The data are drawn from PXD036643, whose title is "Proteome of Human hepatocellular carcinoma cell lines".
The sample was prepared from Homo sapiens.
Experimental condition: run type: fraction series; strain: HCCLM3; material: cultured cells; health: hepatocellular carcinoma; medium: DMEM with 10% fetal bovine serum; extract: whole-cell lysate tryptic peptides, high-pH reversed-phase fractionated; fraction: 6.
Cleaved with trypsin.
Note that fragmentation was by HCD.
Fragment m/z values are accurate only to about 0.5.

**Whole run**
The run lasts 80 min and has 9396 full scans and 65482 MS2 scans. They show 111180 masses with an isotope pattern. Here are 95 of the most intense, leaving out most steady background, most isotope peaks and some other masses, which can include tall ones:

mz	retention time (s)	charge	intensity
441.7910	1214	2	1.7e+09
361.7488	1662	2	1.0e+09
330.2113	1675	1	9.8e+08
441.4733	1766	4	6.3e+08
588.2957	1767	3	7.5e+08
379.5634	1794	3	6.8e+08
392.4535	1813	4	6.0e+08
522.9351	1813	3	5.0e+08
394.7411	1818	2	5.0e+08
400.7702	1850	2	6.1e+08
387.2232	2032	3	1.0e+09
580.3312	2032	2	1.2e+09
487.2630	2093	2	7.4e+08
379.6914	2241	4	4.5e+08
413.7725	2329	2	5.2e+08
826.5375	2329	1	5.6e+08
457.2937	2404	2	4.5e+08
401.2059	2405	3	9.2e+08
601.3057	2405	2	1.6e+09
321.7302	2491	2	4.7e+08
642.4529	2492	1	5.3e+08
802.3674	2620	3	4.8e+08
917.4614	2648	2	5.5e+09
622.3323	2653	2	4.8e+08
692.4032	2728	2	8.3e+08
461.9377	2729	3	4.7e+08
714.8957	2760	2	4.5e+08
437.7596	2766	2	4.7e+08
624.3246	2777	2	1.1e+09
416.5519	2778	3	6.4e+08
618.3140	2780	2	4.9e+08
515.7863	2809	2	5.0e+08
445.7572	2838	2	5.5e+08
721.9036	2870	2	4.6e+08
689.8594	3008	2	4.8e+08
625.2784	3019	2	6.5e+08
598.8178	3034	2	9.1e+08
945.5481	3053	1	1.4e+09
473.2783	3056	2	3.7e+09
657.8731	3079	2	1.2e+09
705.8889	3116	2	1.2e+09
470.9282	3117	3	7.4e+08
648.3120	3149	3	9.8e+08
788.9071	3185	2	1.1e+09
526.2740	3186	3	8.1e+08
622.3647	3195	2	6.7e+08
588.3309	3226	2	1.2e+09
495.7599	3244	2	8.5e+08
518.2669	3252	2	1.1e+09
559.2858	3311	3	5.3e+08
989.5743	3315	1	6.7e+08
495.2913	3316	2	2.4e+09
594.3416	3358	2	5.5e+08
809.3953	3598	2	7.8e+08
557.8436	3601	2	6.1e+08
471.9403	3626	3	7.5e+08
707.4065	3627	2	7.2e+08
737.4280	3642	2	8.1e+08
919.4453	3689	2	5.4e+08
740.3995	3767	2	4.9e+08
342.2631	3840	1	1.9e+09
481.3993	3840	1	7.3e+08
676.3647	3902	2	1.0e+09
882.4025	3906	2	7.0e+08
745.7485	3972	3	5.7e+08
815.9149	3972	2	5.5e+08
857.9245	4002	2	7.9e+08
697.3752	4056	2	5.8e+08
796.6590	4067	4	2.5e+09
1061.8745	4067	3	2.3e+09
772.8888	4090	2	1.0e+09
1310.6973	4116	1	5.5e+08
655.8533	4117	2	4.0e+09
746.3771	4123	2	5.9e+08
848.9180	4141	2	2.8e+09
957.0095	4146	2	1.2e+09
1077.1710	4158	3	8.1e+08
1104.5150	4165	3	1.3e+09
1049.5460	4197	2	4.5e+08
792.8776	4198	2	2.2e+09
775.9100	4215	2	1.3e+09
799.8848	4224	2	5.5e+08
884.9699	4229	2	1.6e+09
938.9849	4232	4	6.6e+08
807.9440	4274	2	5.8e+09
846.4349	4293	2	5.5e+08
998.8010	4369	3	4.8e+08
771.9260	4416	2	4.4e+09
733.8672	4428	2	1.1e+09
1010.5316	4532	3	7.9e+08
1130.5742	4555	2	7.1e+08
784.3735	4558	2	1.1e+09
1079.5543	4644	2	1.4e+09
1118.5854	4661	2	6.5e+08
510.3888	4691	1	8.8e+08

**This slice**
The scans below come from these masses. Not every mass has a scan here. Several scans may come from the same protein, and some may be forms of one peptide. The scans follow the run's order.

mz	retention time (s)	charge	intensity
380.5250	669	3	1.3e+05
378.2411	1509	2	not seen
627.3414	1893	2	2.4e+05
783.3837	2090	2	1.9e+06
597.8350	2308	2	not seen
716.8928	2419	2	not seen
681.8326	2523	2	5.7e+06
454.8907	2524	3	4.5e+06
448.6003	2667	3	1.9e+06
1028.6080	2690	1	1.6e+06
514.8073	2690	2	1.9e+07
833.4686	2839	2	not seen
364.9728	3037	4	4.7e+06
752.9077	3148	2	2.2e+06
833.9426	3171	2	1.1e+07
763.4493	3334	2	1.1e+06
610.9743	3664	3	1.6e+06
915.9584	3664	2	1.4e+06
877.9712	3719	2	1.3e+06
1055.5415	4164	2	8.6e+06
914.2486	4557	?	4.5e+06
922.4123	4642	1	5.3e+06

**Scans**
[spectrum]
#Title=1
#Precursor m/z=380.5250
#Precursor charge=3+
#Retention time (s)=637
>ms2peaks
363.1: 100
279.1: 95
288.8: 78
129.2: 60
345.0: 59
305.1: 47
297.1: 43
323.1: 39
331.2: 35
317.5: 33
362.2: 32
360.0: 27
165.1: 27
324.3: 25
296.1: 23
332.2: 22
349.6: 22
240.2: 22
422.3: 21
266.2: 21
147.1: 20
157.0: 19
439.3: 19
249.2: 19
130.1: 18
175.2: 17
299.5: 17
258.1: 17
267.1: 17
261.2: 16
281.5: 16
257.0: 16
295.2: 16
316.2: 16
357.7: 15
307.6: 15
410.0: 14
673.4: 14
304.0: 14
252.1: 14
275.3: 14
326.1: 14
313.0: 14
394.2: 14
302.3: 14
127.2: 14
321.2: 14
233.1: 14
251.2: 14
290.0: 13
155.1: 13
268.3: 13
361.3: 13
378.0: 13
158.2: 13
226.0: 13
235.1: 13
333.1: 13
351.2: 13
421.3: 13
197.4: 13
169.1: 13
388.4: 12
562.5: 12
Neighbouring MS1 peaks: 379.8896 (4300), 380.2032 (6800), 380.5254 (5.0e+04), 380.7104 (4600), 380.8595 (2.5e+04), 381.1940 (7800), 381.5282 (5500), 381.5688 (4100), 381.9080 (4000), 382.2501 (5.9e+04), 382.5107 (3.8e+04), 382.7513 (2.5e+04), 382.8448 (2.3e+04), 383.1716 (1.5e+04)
What it could be: not identified

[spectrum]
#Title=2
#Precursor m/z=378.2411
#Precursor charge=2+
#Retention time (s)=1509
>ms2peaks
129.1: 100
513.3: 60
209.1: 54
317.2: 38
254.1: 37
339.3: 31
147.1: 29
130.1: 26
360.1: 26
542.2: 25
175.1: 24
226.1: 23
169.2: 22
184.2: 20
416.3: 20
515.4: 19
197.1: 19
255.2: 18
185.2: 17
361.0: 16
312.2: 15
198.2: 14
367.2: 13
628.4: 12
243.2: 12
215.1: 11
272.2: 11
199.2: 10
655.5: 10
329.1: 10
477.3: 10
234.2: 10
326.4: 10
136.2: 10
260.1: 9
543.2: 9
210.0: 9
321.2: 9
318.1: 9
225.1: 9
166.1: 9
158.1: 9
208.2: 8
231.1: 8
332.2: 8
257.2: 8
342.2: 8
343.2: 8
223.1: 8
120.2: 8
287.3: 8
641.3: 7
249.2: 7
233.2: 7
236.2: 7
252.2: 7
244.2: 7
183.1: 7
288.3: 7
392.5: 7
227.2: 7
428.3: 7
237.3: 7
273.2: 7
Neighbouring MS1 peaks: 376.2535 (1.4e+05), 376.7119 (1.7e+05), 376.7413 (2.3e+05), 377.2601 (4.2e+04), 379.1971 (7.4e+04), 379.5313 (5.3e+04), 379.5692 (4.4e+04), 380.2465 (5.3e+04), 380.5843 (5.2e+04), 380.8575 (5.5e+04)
What it could be:
1) KNVPGLK	0.90
Protein: Ubiquitin carboxyl-terminal hydrolase 45 (USP45, Q70EL2)
Peaks accounted for: 129.1 is y1-H2O; 513.3 is y5; 317.2 is y3; 147.1 is y1; 226.1 is b2-NH3; 243.2 is b2 or y2-NH3; 215.1 is a2; 260.1 is y2; 225.1 is b2-H2O; 257.2 is y5++; 342.2 is b3

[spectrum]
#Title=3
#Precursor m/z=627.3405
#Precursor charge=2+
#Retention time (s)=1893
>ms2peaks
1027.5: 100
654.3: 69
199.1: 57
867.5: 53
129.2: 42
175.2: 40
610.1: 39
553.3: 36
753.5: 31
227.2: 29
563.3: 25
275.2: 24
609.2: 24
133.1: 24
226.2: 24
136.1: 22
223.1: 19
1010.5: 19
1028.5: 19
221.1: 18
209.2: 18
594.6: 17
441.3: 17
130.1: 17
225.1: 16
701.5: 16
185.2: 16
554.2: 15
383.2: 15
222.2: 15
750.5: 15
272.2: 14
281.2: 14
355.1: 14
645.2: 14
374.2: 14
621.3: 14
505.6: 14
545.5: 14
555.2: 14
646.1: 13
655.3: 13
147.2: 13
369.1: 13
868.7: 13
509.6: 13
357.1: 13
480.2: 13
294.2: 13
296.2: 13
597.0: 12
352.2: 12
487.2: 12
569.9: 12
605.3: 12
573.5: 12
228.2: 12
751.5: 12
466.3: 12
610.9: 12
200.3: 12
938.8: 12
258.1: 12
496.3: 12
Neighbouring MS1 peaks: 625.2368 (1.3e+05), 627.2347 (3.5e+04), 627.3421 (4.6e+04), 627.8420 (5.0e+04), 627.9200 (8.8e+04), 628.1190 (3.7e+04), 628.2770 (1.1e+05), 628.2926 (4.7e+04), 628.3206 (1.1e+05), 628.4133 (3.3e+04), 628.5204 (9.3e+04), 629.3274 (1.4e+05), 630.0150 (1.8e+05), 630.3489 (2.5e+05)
What it could be:
1) IIC(+57.02)NVTGIAHR	0.99
Protein: Transcription elongation factor SPT6 (SUPT6H, Q7KZ85)
Peaks accounted for: 1027.5 is y9; 654.3 is y6; 199.1 is a2; 867.5 is y8; 175.2 is y1; 553.3 is y5; 753.5 is y7; 227.2 is b2; 1010.5 is y9-NH3; 1028.5 is y9 isotope; 209.2 is b2-H2O; 701.5 is b6; 554.2 is y5 isotope; 383.2 is y3; 655.3 is y6 isotope; 369.1 is b3-H2O; 294.2 is y2-H2O; 496.3 is y4

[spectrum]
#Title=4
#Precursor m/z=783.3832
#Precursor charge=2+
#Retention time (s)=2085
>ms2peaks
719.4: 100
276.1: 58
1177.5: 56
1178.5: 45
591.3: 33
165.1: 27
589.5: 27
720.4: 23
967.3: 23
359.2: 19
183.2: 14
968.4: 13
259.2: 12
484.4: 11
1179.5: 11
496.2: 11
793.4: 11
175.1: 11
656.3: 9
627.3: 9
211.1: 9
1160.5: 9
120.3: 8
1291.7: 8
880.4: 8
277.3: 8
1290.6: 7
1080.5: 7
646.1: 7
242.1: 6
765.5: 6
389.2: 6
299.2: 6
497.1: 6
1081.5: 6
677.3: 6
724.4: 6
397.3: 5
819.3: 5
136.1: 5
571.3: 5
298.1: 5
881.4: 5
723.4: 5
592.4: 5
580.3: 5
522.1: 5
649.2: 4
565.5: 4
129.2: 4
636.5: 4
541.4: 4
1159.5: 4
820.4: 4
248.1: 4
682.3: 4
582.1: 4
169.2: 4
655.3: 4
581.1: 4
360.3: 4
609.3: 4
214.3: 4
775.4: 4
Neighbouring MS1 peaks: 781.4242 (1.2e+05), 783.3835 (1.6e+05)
What it could be:
1) FQLPISSHC(+57.02)HPSR	0.99
Protein: Phosphoinositide 3-kinase regulatory subunit 4 (PIK3R4, Q99570)
Peaks accounted for: 276.1 is b2; 1177.5 is y10; 1178.5 is y10 isotope; 589.5 is y10++; 967.3 is y8; 359.2 is y3; 968.4 is y8 isotope; 259.2 is b2-NH3; 484.4 is y8++; 496.2 is y4; 793.4 is y6; 175.1 is y1; 656.3 is y5; 1160.5 is y10-NH3; 880.4 is y7; 1290.6 is y11; 1080.5 is y9; 389.2 is b3; 1081.5 is y9 isotope; 397.3 is y6++; 571.3 is a5; 881.4 is y7 isotope; 1159.5 is y10-H2O; 248.1 is a2; 360.3 is y3 isotope

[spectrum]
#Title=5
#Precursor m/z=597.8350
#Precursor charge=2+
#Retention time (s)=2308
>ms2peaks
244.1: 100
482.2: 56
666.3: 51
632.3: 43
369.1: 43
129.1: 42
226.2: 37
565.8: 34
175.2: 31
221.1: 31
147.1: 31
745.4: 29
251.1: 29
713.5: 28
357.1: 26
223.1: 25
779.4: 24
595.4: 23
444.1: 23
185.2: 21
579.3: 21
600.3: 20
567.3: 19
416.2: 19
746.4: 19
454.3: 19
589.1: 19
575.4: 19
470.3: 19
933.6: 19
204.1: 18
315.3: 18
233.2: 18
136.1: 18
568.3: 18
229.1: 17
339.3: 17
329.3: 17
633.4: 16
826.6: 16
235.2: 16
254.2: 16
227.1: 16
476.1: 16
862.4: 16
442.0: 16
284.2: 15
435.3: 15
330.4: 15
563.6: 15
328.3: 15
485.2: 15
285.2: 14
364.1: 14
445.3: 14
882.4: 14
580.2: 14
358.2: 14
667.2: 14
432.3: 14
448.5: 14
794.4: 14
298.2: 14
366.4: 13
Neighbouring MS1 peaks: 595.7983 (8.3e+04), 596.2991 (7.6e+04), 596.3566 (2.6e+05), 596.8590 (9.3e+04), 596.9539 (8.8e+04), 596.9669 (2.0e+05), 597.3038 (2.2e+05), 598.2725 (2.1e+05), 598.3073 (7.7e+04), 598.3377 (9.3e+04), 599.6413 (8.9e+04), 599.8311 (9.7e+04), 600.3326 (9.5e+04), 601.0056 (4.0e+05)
What it could be:
1) C(+57.02)AHLLAITAPK	0.99
Protein: Sperm-associated antigen 1 (SPAG1, Q07617)
Peaks accounted for: 244.1 is y2; 482.2 is b4; 666.3 is b6; 369.1 is b3; 129.1 is y1-H2O; 226.2 is y2-H2O; 147.1 is y1; 713.5 is y7; 779.4 is b7; 595.4 is b5; 600.3 is y6; 416.2 is y4; 454.3 is a4; 589.1 is precursor-H2O++; 933.6 is b9-H2O; 204.1 is a2; 826.6 is y8; 862.4 is b8-H2O; 667.2 is b6 isotope

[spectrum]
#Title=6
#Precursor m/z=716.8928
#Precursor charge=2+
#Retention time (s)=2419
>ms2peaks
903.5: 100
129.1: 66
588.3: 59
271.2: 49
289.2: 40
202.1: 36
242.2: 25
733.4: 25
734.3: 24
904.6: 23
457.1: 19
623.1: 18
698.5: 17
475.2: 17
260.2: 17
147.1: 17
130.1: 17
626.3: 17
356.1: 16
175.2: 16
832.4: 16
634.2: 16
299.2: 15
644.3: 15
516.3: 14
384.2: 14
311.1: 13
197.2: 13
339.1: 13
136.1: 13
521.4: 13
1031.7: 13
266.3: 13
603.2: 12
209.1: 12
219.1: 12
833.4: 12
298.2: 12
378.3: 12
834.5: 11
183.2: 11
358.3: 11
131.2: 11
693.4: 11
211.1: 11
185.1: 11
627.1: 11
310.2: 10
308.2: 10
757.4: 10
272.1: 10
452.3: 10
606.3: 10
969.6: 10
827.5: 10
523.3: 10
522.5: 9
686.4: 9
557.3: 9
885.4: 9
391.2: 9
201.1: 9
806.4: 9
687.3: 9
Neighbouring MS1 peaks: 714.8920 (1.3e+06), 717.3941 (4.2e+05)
What it could be:
1) SNSLKPLSMSQLK	0.99
Protein: DNA repair and recombination protein RAD54B (RAD54B, Q9Y620)
Peaks accounted for: 903.5 is y8; 129.1 is y1-H2O; 588.3 is y5-H2O; 271.2 is b3-H2O; 289.2 is b3; 202.1 is b2; 242.2 is y2-H2O; 904.6 is y8 isotope; 475.2 is y4; 260.2 is y2; 147.1 is y1; 516.3 is y9++; 384.2 is b4-H2O; 1031.7 is y9; 693.4 is y6; 185.1 is b2-NH3; 452.3 is y8++; 606.3 is y5; 827.5 is b8; 885.4 is y8-H2O; 806.4 is y7

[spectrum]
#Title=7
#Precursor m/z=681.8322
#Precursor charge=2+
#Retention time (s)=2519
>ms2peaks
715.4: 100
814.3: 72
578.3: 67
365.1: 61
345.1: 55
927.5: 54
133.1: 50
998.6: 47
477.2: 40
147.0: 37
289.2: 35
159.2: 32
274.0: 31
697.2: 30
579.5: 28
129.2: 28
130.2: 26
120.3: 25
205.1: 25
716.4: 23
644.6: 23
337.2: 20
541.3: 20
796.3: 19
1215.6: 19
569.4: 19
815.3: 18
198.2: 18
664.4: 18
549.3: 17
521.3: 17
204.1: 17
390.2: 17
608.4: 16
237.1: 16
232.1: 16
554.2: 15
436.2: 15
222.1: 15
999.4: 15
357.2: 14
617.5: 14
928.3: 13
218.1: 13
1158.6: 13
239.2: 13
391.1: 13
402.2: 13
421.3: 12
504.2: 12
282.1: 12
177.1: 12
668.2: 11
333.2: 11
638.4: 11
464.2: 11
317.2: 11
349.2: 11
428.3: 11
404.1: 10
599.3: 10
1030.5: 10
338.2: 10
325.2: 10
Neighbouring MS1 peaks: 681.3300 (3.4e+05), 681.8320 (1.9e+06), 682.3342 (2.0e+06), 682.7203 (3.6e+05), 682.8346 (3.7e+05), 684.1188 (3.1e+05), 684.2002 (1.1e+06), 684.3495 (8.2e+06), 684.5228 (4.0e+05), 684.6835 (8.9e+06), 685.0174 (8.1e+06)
What it could be:
1) FGC(+57.02)ALVHTSGWK	0.99
Protein: Zinc phosphodiesterase ELAC protein 2 (ELAC2, Q9BQ52)
Peaks accounted for: 715.4 is y6; 814.3 is y7; 578.3 is y5; 365.1 is b3; 927.5 is y8; 998.6 is y9; 477.2 is y4; 147.0 is y1; 159.2 is imm W; 579.5 is y5 isotope; 129.2 is y1-H2O; 205.1 is b2; 716.4 is y6 isotope; 337.2 is a3; 1215.6 is y11; 815.3 is y7 isotope; 549.3 is b5; 521.3 is a5; 390.2 is y3; 608.4 is y11++; 436.2 is b4; 928.3 is y8 isotope; 1158.6 is y10; 177.1 is a2; 333.2 is y2; 464.2 is y8++; 1030.5 is b10

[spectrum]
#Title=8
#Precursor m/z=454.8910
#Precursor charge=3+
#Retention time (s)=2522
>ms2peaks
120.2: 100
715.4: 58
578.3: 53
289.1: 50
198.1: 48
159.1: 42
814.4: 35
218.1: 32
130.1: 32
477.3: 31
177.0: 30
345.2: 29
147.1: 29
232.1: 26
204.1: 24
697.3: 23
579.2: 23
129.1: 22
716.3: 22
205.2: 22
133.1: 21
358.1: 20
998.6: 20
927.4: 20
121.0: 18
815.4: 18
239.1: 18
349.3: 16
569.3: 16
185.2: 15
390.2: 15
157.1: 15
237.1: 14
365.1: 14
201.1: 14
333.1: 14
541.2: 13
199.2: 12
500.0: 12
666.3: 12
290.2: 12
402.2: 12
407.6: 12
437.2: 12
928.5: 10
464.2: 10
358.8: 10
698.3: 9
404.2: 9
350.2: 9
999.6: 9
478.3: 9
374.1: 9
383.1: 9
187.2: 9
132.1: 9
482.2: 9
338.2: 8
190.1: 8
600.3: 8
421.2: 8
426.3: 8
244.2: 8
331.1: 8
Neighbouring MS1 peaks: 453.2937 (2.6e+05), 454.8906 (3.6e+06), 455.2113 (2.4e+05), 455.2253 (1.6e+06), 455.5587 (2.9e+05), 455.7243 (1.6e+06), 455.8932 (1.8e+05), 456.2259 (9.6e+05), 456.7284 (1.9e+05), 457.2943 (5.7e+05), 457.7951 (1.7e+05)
The same neutral mass as scan 7, at another charge and at about the same time. Recurring here: that scan's y1, y2, y3, y4, y5, y6, y7 and y9.
What it could be:
1) FGC(+57.02)ALVHTSGWK	0.99
Protein: Zinc phosphodiesterase ELAC protein 2 (ELAC2, Q9BQ52)
Peaks accounted for: 120.2 is imm F; 715.4 is y6; 578.3 is y5; 159.1 is imm W; 814.4 is y7; 130.1 is y1-NH3; 477.3 is y4; 177.0 is a2; 147.1 is y1; 579.2 is y5 isotope; 129.1 is y1-H2O; 716.3 is y6 isotope; 358.1 is y6++; 998.6 is y9; 815.4 is y7 isotope; 239.1 is y4++ or y6+++; 390.2 is y3; 365.1 is b3; 333.1 is y2; 500.0 is y9++; 407.6 is y7++; 999.6 is y9 isotope; 478.3 is y4 isotope

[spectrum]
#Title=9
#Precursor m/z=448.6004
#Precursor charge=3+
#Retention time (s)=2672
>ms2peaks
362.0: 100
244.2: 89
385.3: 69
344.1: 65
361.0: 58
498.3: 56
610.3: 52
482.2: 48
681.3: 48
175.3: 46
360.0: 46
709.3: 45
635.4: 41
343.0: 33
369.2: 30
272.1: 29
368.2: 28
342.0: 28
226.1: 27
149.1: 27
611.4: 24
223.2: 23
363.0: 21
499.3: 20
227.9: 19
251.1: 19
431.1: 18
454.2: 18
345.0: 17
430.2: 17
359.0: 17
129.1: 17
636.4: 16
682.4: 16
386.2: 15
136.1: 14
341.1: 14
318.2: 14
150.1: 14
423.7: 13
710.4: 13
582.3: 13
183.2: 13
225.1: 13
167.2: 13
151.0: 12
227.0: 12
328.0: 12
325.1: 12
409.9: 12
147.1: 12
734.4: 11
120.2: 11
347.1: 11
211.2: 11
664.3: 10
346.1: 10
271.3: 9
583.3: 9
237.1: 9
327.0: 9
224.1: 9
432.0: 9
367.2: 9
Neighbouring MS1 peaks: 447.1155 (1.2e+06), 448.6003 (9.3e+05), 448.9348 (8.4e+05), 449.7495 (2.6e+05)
What it could be:
1) RDPLQVHLPLR	0.99
Protein: Calcium uniporter protein, mitochondrial (MCU, Q8NE86)
Peaks accounted for: 244.2 is a2; 385.3 is y3; 498.3 is y4; 610.3 is b5; 482.2 is b4; 175.3 is y1; 709.3 is b6; 635.4 is y5; 369.2 is b3; 272.1 is b2; 368.2 is y3-NH3 or y6++; 611.4 is b5 isotope; 499.3 is y4 isotope; 129.1 is a1; 636.4 is y5 isotope; 386.2 is y3 isotope; 318.2 is y5++; 423.7 is b7++; 710.4 is b6 isotope; 734.4 is y6; 367.2 is y3-H2O

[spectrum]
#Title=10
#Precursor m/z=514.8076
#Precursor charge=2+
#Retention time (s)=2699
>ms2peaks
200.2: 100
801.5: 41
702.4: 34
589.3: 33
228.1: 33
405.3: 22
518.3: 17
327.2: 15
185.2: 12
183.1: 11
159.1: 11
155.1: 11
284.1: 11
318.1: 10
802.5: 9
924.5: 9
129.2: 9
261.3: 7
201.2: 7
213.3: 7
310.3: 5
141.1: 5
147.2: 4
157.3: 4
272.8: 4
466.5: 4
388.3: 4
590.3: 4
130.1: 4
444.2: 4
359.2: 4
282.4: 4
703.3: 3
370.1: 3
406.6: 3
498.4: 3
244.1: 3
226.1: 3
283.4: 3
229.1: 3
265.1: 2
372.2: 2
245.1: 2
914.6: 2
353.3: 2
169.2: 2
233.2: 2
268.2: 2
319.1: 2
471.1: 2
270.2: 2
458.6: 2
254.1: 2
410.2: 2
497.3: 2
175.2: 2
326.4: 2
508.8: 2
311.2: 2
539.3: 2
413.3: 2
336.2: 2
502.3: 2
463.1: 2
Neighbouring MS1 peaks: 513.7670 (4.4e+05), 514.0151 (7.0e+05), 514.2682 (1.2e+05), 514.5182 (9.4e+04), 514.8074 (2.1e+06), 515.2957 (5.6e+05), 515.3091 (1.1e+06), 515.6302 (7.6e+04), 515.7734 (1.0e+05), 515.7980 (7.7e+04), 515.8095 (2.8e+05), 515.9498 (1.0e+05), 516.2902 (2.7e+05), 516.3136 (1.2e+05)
What it could be:
1) NIVIALSGNK	0.99
Protein: Ras-related protein Rab-5A (RAB5A, P20339)
Peaks accounted for: 200.2 is a2; 801.5 is y8; 702.4 is y7; 589.3 is y6; 228.1 is b2; 405.3 is y4; 518.3 is y5; 327.2 is b3; 318.1 is y3; 802.5 is y8 isotope; 129.2 is y1-H2O; 261.3 is y2; 147.2 is y1; 590.3 is y6 isotope; 703.3 is y7 isotope; 244.1 is y2-NH3; 914.6 is y9

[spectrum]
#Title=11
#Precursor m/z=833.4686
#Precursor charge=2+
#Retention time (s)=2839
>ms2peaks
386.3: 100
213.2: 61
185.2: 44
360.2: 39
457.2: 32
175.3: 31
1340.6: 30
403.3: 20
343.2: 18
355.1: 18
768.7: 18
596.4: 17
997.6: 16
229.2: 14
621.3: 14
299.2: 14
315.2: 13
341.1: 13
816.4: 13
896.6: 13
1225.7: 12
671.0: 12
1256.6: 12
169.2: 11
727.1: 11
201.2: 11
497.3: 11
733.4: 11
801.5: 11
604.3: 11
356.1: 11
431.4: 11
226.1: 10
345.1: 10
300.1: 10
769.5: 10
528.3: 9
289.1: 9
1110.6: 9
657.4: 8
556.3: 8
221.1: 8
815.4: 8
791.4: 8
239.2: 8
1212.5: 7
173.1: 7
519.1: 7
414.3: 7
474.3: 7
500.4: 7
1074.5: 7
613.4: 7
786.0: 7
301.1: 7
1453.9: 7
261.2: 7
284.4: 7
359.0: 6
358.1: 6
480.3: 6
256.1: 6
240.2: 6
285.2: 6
What it could be:
1) LVIN(+0.98)DLTYHVRPPK	0.99
Protein: Calcium uniporter protein, mitochondrial (MCU, Q8NE86)
Peaks accounted for: 213.2 is b2; 185.2 is a2; 1340.6 is y11; 596.4 is y5; 997.6 is y8; 341.1 is y3; 896.6 is y7; 1225.7 is y10; 671.0 is y11++; 497.3 is y4; 733.4 is y6; 604.3 is y10-H2O++; 226.1 is y2-H2O; 528.3 is a5; 1110.6 is y9; 556.3 is b5; 613.4 is y10++; 1453.9 is y12; 480.3 is y4-NH3

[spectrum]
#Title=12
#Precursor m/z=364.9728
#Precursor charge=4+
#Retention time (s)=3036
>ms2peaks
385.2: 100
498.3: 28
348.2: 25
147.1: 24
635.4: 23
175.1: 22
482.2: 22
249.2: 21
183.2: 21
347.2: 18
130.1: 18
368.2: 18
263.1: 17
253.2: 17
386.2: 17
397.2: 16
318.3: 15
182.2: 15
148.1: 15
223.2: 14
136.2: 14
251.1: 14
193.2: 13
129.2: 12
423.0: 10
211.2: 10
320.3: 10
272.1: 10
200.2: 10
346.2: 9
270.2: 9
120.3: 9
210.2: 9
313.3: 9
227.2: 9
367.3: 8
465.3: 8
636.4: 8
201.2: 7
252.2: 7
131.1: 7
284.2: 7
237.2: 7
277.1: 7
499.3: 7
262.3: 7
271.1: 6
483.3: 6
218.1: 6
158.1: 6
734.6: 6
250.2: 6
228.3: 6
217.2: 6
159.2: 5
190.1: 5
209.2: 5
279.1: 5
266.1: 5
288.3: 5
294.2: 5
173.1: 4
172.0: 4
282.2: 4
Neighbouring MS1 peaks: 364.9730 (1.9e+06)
Against scan 9, the neutral mass is about 113.08 Da heavier. Recurring here: that scan's y1, y4, y5, y5++ and y6. Shifted by that mass: that scan's b3 to 482.2 (b4 here).
What it could be:
1) LRDPLQVHLPLR	0.99
Protein: Calcium uniporter protein, mitochondrial (MCU, Q8NE86)
Peaks accounted for: 385.2 is y3 or b3; 498.3 is y4; 635.4 is y5; 175.1 is y1; 482.2 is b4; 253.2 is b2-NH3; 318.3 is y5++; 193.2 is b3++ or y3++; 270.2 is b2; 367.3 is y3-H2O or b3-H2O; 636.4 is y5 isotope; 499.3 is y4 isotope; 483.3 is b4 isotope; 158.1 is y1-NH3; 734.6 is y6; 288.3 is y2

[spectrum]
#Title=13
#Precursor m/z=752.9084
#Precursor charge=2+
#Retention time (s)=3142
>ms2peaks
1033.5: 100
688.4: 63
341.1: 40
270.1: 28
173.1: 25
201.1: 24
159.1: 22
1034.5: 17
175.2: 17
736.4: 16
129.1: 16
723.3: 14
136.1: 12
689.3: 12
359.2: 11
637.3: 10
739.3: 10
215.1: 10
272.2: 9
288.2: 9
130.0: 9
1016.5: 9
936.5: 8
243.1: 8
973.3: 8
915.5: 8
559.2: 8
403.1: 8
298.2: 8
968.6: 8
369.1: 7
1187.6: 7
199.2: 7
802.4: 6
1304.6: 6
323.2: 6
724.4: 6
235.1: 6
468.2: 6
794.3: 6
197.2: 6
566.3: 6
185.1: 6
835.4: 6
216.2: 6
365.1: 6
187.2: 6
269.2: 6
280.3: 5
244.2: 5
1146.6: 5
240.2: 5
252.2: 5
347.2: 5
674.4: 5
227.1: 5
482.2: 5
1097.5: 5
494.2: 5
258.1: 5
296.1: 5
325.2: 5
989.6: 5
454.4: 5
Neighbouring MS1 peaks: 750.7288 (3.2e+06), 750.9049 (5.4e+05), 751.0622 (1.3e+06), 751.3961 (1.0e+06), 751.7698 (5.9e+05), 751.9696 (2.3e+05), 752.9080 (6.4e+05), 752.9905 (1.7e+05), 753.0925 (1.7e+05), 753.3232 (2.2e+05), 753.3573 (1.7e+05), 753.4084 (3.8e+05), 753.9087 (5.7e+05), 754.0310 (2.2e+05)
What it could be:
1) SISALPTVVAYNNR	0.99
Protein: Sperm-associated antigen 1 (SPAG1, Q07617)
Peaks accounted for: 1033.5 is y9; 341.1 is b4-H2O; 270.1 is b3-H2O; 173.1 is a2; 201.1 is b2; 1034.5 is y9 isotope; 175.2 is y1; 736.4 is y6; 136.1 is imm Y; 359.2 is b4; 637.3 is y5; 272.2 is y2-NH3; 288.2 is b3; 1016.5 is y9-NH3; 936.5 is y8; 403.1 is y3; 1304.6 is y12; 566.3 is y4; 835.4 is y7; 1146.6 is y10; 454.4 is b5-H2O

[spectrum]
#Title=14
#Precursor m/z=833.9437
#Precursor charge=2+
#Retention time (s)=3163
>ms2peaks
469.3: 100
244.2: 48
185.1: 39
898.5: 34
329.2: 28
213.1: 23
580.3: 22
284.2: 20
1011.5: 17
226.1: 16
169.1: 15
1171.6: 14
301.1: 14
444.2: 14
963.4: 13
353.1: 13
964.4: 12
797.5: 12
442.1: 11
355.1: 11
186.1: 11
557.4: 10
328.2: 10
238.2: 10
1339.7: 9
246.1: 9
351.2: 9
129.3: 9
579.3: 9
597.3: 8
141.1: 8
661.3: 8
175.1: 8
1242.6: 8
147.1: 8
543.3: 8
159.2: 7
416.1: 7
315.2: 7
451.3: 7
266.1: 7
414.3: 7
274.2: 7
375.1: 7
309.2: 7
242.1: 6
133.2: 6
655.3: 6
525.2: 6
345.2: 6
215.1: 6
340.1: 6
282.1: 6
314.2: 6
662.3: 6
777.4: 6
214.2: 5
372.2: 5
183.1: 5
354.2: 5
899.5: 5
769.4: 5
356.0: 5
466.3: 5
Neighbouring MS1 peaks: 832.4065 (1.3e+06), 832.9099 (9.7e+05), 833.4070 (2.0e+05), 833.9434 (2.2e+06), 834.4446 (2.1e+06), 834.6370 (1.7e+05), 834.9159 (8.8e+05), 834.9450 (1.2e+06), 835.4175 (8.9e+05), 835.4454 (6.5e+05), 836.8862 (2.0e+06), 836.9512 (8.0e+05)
What it could be:
1) LVDPAC(+57.02)ITSIQPGAPK	0.99
Protein: Serine/threonine-protein kinase PAK 4 (PAK4, O96013)
Peaks accounted for: 469.3 is y5; 244.2 is y2; 185.1 is a2; 898.5 is y9; 213.1 is b2; 580.3 is y6-NH3; 1011.5 is y10; 226.1 is y2-H2O; 1171.6 is y11; 797.5 is y8; 328.2 is b3; 1339.7 is y13; 579.3 is y6-H2O; 597.3 is y6; 661.3 is y13-H2O++; 1242.6 is y12; 147.1 is y1; 315.2 is y3; 451.3 is y5-H2O; 777.4 is y15++; 372.2 is y4; 899.5 is y9 isotope; 769.4 is b7

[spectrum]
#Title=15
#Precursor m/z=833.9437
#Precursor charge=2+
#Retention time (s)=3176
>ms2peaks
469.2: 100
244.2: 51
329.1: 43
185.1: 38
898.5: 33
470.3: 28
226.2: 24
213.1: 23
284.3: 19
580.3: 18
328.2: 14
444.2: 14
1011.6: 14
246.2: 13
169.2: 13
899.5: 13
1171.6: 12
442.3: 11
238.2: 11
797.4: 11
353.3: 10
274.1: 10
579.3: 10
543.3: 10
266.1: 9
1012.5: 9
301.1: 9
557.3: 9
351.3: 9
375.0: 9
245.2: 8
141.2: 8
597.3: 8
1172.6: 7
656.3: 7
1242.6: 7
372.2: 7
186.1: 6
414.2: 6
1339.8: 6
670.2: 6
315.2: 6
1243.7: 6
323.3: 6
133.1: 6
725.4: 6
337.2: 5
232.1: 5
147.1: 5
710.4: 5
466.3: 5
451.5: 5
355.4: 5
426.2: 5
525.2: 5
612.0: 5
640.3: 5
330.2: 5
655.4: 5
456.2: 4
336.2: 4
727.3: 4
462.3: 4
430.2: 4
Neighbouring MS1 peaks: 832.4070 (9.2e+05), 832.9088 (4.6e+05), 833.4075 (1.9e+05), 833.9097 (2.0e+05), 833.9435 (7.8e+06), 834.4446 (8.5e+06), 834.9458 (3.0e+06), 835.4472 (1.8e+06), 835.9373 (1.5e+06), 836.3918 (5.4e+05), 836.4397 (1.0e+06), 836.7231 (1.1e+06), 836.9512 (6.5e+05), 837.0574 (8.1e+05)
The same precursor as scan 14 and at about the same time. The peaks in common include that scan's y5, y6, y8, y9, y10, y11, y12 and y13.
What it could be:
1) LVDPAC(+57.02)ITSIQPGAPK	0.99
Protein: Serine/threonine-protein kinase PAK 4 (PAK4, O96013)
Peaks accounted for: 469.2 is y5; 244.2 is y2; 185.1 is a2; 898.5 is y9; 470.3 is y5 isotope; 226.2 is y2-H2O; 213.1 is b2; 580.3 is y6-NH3; 328.2 is b3; 1011.6 is y10; 899.5 is y9 isotope; 1171.6 is y11; 797.4 is y8; 579.3 is y6-H2O; 1012.5 is y10 isotope; 597.3 is y6; 1172.6 is y11 isotope; 656.3 is b6; 1242.6 is y12; 372.2 is y4; 1339.8 is y13; 315.2 is y3; 1243.7 is y12 isotope; 147.1 is y1; 710.4 is y7

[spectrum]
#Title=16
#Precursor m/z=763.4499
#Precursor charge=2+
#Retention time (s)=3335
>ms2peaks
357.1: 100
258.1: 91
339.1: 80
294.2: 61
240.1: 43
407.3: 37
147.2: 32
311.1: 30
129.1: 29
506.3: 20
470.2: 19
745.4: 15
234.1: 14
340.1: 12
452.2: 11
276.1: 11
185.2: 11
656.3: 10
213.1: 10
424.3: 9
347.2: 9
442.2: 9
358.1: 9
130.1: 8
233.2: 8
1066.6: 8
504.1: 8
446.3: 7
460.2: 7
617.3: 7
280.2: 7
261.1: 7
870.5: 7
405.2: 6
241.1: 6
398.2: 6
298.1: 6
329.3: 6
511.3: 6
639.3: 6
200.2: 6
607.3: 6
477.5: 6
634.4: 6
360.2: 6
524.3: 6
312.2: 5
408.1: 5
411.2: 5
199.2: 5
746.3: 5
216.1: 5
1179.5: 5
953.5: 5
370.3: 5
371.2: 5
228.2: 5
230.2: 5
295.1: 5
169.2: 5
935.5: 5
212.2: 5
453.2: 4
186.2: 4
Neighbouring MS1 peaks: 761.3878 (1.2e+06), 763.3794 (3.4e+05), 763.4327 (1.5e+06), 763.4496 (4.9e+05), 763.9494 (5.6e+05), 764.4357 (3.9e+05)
What it could be:
1) KGDNLQPVTLILSK	0.90
Protein: Protein TASOR 2 (TASOR2, Q5VWN6)
Peaks accounted for: 147.2 is y1; 129.1 is y1-H2O; 234.1 is y2; 656.3 is b6; 347.2 is y3; 442.2 is y4-H2O; 1066.6 is b10; 460.2 is y4; 870.5 is y8; 398.2 is b4-NH3; 329.3 is y3-H2O; 511.3 is b5-NH3; 639.3 is b6-NH3; 216.1 is y2-H2O; 1179.5 is b11; 953.5 is b9; 169.2 is b2-NH3; 935.5 is b9-H2O

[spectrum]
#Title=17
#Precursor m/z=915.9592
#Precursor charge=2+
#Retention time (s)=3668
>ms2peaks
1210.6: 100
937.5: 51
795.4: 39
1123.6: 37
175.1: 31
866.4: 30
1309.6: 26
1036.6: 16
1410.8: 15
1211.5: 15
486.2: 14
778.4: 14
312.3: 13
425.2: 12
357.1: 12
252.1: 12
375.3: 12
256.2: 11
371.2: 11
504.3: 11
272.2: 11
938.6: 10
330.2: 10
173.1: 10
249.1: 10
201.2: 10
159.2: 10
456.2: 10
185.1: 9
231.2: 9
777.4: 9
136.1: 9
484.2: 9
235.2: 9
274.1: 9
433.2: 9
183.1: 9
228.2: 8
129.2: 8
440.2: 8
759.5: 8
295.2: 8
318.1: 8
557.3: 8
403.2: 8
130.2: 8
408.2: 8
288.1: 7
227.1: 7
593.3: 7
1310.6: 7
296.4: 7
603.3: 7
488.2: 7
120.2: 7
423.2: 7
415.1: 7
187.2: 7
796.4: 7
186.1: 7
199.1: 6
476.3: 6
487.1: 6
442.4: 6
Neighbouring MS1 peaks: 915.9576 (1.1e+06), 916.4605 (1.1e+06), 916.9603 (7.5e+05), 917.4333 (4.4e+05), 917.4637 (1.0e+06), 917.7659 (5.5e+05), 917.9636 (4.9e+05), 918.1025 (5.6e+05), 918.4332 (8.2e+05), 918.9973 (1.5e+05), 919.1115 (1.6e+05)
What it could be:
1) AN(+0.98)SFTVSSVAAPSWLHR	0.95
Protein: Vigilin (HDLBP, Q00341)
Peaks accounted for: 1210.6 is y11; 937.5 is y8; 795.4 is y6 or b8; 1123.6 is y10; 175.1 is y1; 866.4 is y7; 1309.6 is y12; 1036.6 is y9; 1410.8 is y13; 1211.5 is y11 isotope; 778.4 is y6-NH3; 312.3 is y2; 425.2 is y3; 256.2 is b3-H2O; 504.3 is b5-H2O; 938.6 is y8 isotope; 159.2 is imm W; 777.4 is y6-H2O or b8-H2O; 274.1 is b3; 295.2 is y2-NH3; 403.2 is b4-H2O; 408.2 is y3-NH3; 1310.6 is y12 isotope; 603.3 is b6-H2O; 120.2 is imm F; 187.2 is b2

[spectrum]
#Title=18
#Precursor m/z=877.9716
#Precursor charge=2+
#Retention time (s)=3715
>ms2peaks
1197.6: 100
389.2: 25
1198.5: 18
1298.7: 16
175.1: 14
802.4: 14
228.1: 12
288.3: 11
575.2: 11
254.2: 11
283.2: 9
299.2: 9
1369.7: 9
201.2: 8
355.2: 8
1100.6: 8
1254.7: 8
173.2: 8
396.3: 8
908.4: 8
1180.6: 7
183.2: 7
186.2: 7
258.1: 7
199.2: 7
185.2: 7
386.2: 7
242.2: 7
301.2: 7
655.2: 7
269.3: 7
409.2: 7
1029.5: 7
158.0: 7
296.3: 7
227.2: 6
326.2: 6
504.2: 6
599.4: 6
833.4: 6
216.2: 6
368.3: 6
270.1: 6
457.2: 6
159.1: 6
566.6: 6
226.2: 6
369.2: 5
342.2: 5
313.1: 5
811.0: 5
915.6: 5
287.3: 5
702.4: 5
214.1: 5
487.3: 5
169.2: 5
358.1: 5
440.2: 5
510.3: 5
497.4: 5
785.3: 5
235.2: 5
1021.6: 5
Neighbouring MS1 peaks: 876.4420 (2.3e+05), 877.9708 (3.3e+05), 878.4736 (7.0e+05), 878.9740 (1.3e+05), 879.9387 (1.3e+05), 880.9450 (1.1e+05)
What it could be:
1) ASINATPANINLADLTR	0.99
Protein: Transcription elongation factor SPT6 (SUPT6H, Q7KZ85)
Peaks accounted for: 1197.6 is y11; 389.2 is y3; 1198.5 is y11 isotope; 1298.7 is y12; 175.1 is y1; 802.4 is y7; 575.2 is y5; 254.2 is b3-H2O; 1369.7 is y13; 1100.6 is y10; 258.1 is y2-H2O; 386.2 is b4; 655.2 is b7; 1029.5 is y9; 158.0 is y1-NH3; 504.2 is y4; 599.4 is y11++; 368.3 is b4-H2O; 457.2 is b5; 915.6 is y8; 487.3 is y4-NH3; 358.1 is a4; 440.2 is b5-NH3; 785.3 is y7-NH3

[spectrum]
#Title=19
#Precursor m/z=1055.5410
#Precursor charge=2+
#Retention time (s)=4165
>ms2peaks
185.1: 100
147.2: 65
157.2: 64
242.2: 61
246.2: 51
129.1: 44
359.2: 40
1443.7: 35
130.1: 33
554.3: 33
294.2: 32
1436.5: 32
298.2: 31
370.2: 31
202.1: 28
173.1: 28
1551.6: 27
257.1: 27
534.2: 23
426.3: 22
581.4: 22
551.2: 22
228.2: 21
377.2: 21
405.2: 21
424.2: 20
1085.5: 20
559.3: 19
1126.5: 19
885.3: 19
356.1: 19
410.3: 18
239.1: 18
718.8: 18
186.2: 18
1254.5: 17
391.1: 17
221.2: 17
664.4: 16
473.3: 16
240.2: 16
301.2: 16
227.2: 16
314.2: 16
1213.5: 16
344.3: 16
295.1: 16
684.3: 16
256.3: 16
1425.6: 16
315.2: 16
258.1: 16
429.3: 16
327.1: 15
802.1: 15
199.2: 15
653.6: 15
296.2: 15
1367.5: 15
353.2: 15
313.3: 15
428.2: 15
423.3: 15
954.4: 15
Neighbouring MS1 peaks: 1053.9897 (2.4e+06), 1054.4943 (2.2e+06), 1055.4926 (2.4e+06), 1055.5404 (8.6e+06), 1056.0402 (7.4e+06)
What it could be:
1) AILQQLGLNSTC(+57.02)DDSILVK and a sodium ion in place of a proton (+21.982 Da), position not fixed by the fragments	0.90
Protein: Hexokinase-1 (HK1, P19367)
Peaks accounted for: 185.1 is b2; 147.2 is y1; 157.2 is a2; 246.2 is y2; 129.1 is y1-H2O; 359.2 is y3; 1443.7 is y13; 554.3 is b5; 298.2 is b3; 1551.6 is b14; 426.3 is b4; 228.2 is y2-H2O; 559.3 is y5; 954.4 is y8-NH3

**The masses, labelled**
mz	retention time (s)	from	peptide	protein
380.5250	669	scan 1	unlabelled	-
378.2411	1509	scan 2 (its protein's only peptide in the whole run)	KNVPGLK	USP45 (rests on one peptide)
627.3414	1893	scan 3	IIC(+57.02)NVTGIAHR	SUPT6H
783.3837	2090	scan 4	FQLPISSHC(+57.02)HPSR	PIK3R4
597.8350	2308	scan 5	C(+57.02)AHLLAITAPK	SPAG1
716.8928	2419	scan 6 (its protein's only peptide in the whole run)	SNSLKPLSMSQLK	RAD54B (rests on one peptide)
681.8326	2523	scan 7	FGC(+57.02)ALVHTSGWK	ELAC2
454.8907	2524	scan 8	FGC(+57.02)ALVHTSGWK	ELAC2
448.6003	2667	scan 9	RDPLQVHLPLR	MCU
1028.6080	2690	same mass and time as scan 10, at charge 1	NIVIALSGNK	RAB5A
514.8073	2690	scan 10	NIVIALSGNK	RAB5A
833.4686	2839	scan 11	LVIN(+0.98)DLTYHVRPPK	MCU
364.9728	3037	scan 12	LRDPLQVHLPLR	MCU
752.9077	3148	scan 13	SISALPTVVAYNNR	SPAG1
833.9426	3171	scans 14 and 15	LVDPAC(+57.02)ITSIQPGAPK	PAK4
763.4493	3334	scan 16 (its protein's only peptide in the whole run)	KGDNLQPVTLILSK	TASOR2 (rests on one peptide)
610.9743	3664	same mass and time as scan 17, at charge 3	AN(+0.98)SFTVSSVAAPSWLHR	HDLBP
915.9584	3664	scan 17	AN(+0.98)SFTVSSVAAPSWLHR	HDLBP
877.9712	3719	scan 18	ASINATPANINLADLTR	SUPT6H
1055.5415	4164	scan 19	AILQQLGLNSTC(+57.02)DDSILVK, carrying a sodium ion in place of a proton (+21.982 Da) at an undetermined site	HK1
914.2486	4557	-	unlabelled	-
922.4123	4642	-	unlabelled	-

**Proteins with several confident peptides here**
- Scans 3 and 18: 2 peptides of Transcription elongation factor SPT6 (SUPT6H, Q7KZ85). These scans cover residues 1167-1177 and 1534-1550 of its 1726 residues.
- Scans 5 and 13: 2 peptides of Sperm-associated antigen 1 (SPAG1, Q07617). These scans cover residues 235-248 and 825-835 of its 926 residues.
- Scans 9, 11 and 12: 3 peptides of Calcium uniporter protein, mitochondrial (MCU, Q8NE86). These scans cover residues 151-164 and 334-345 of its 351 residues.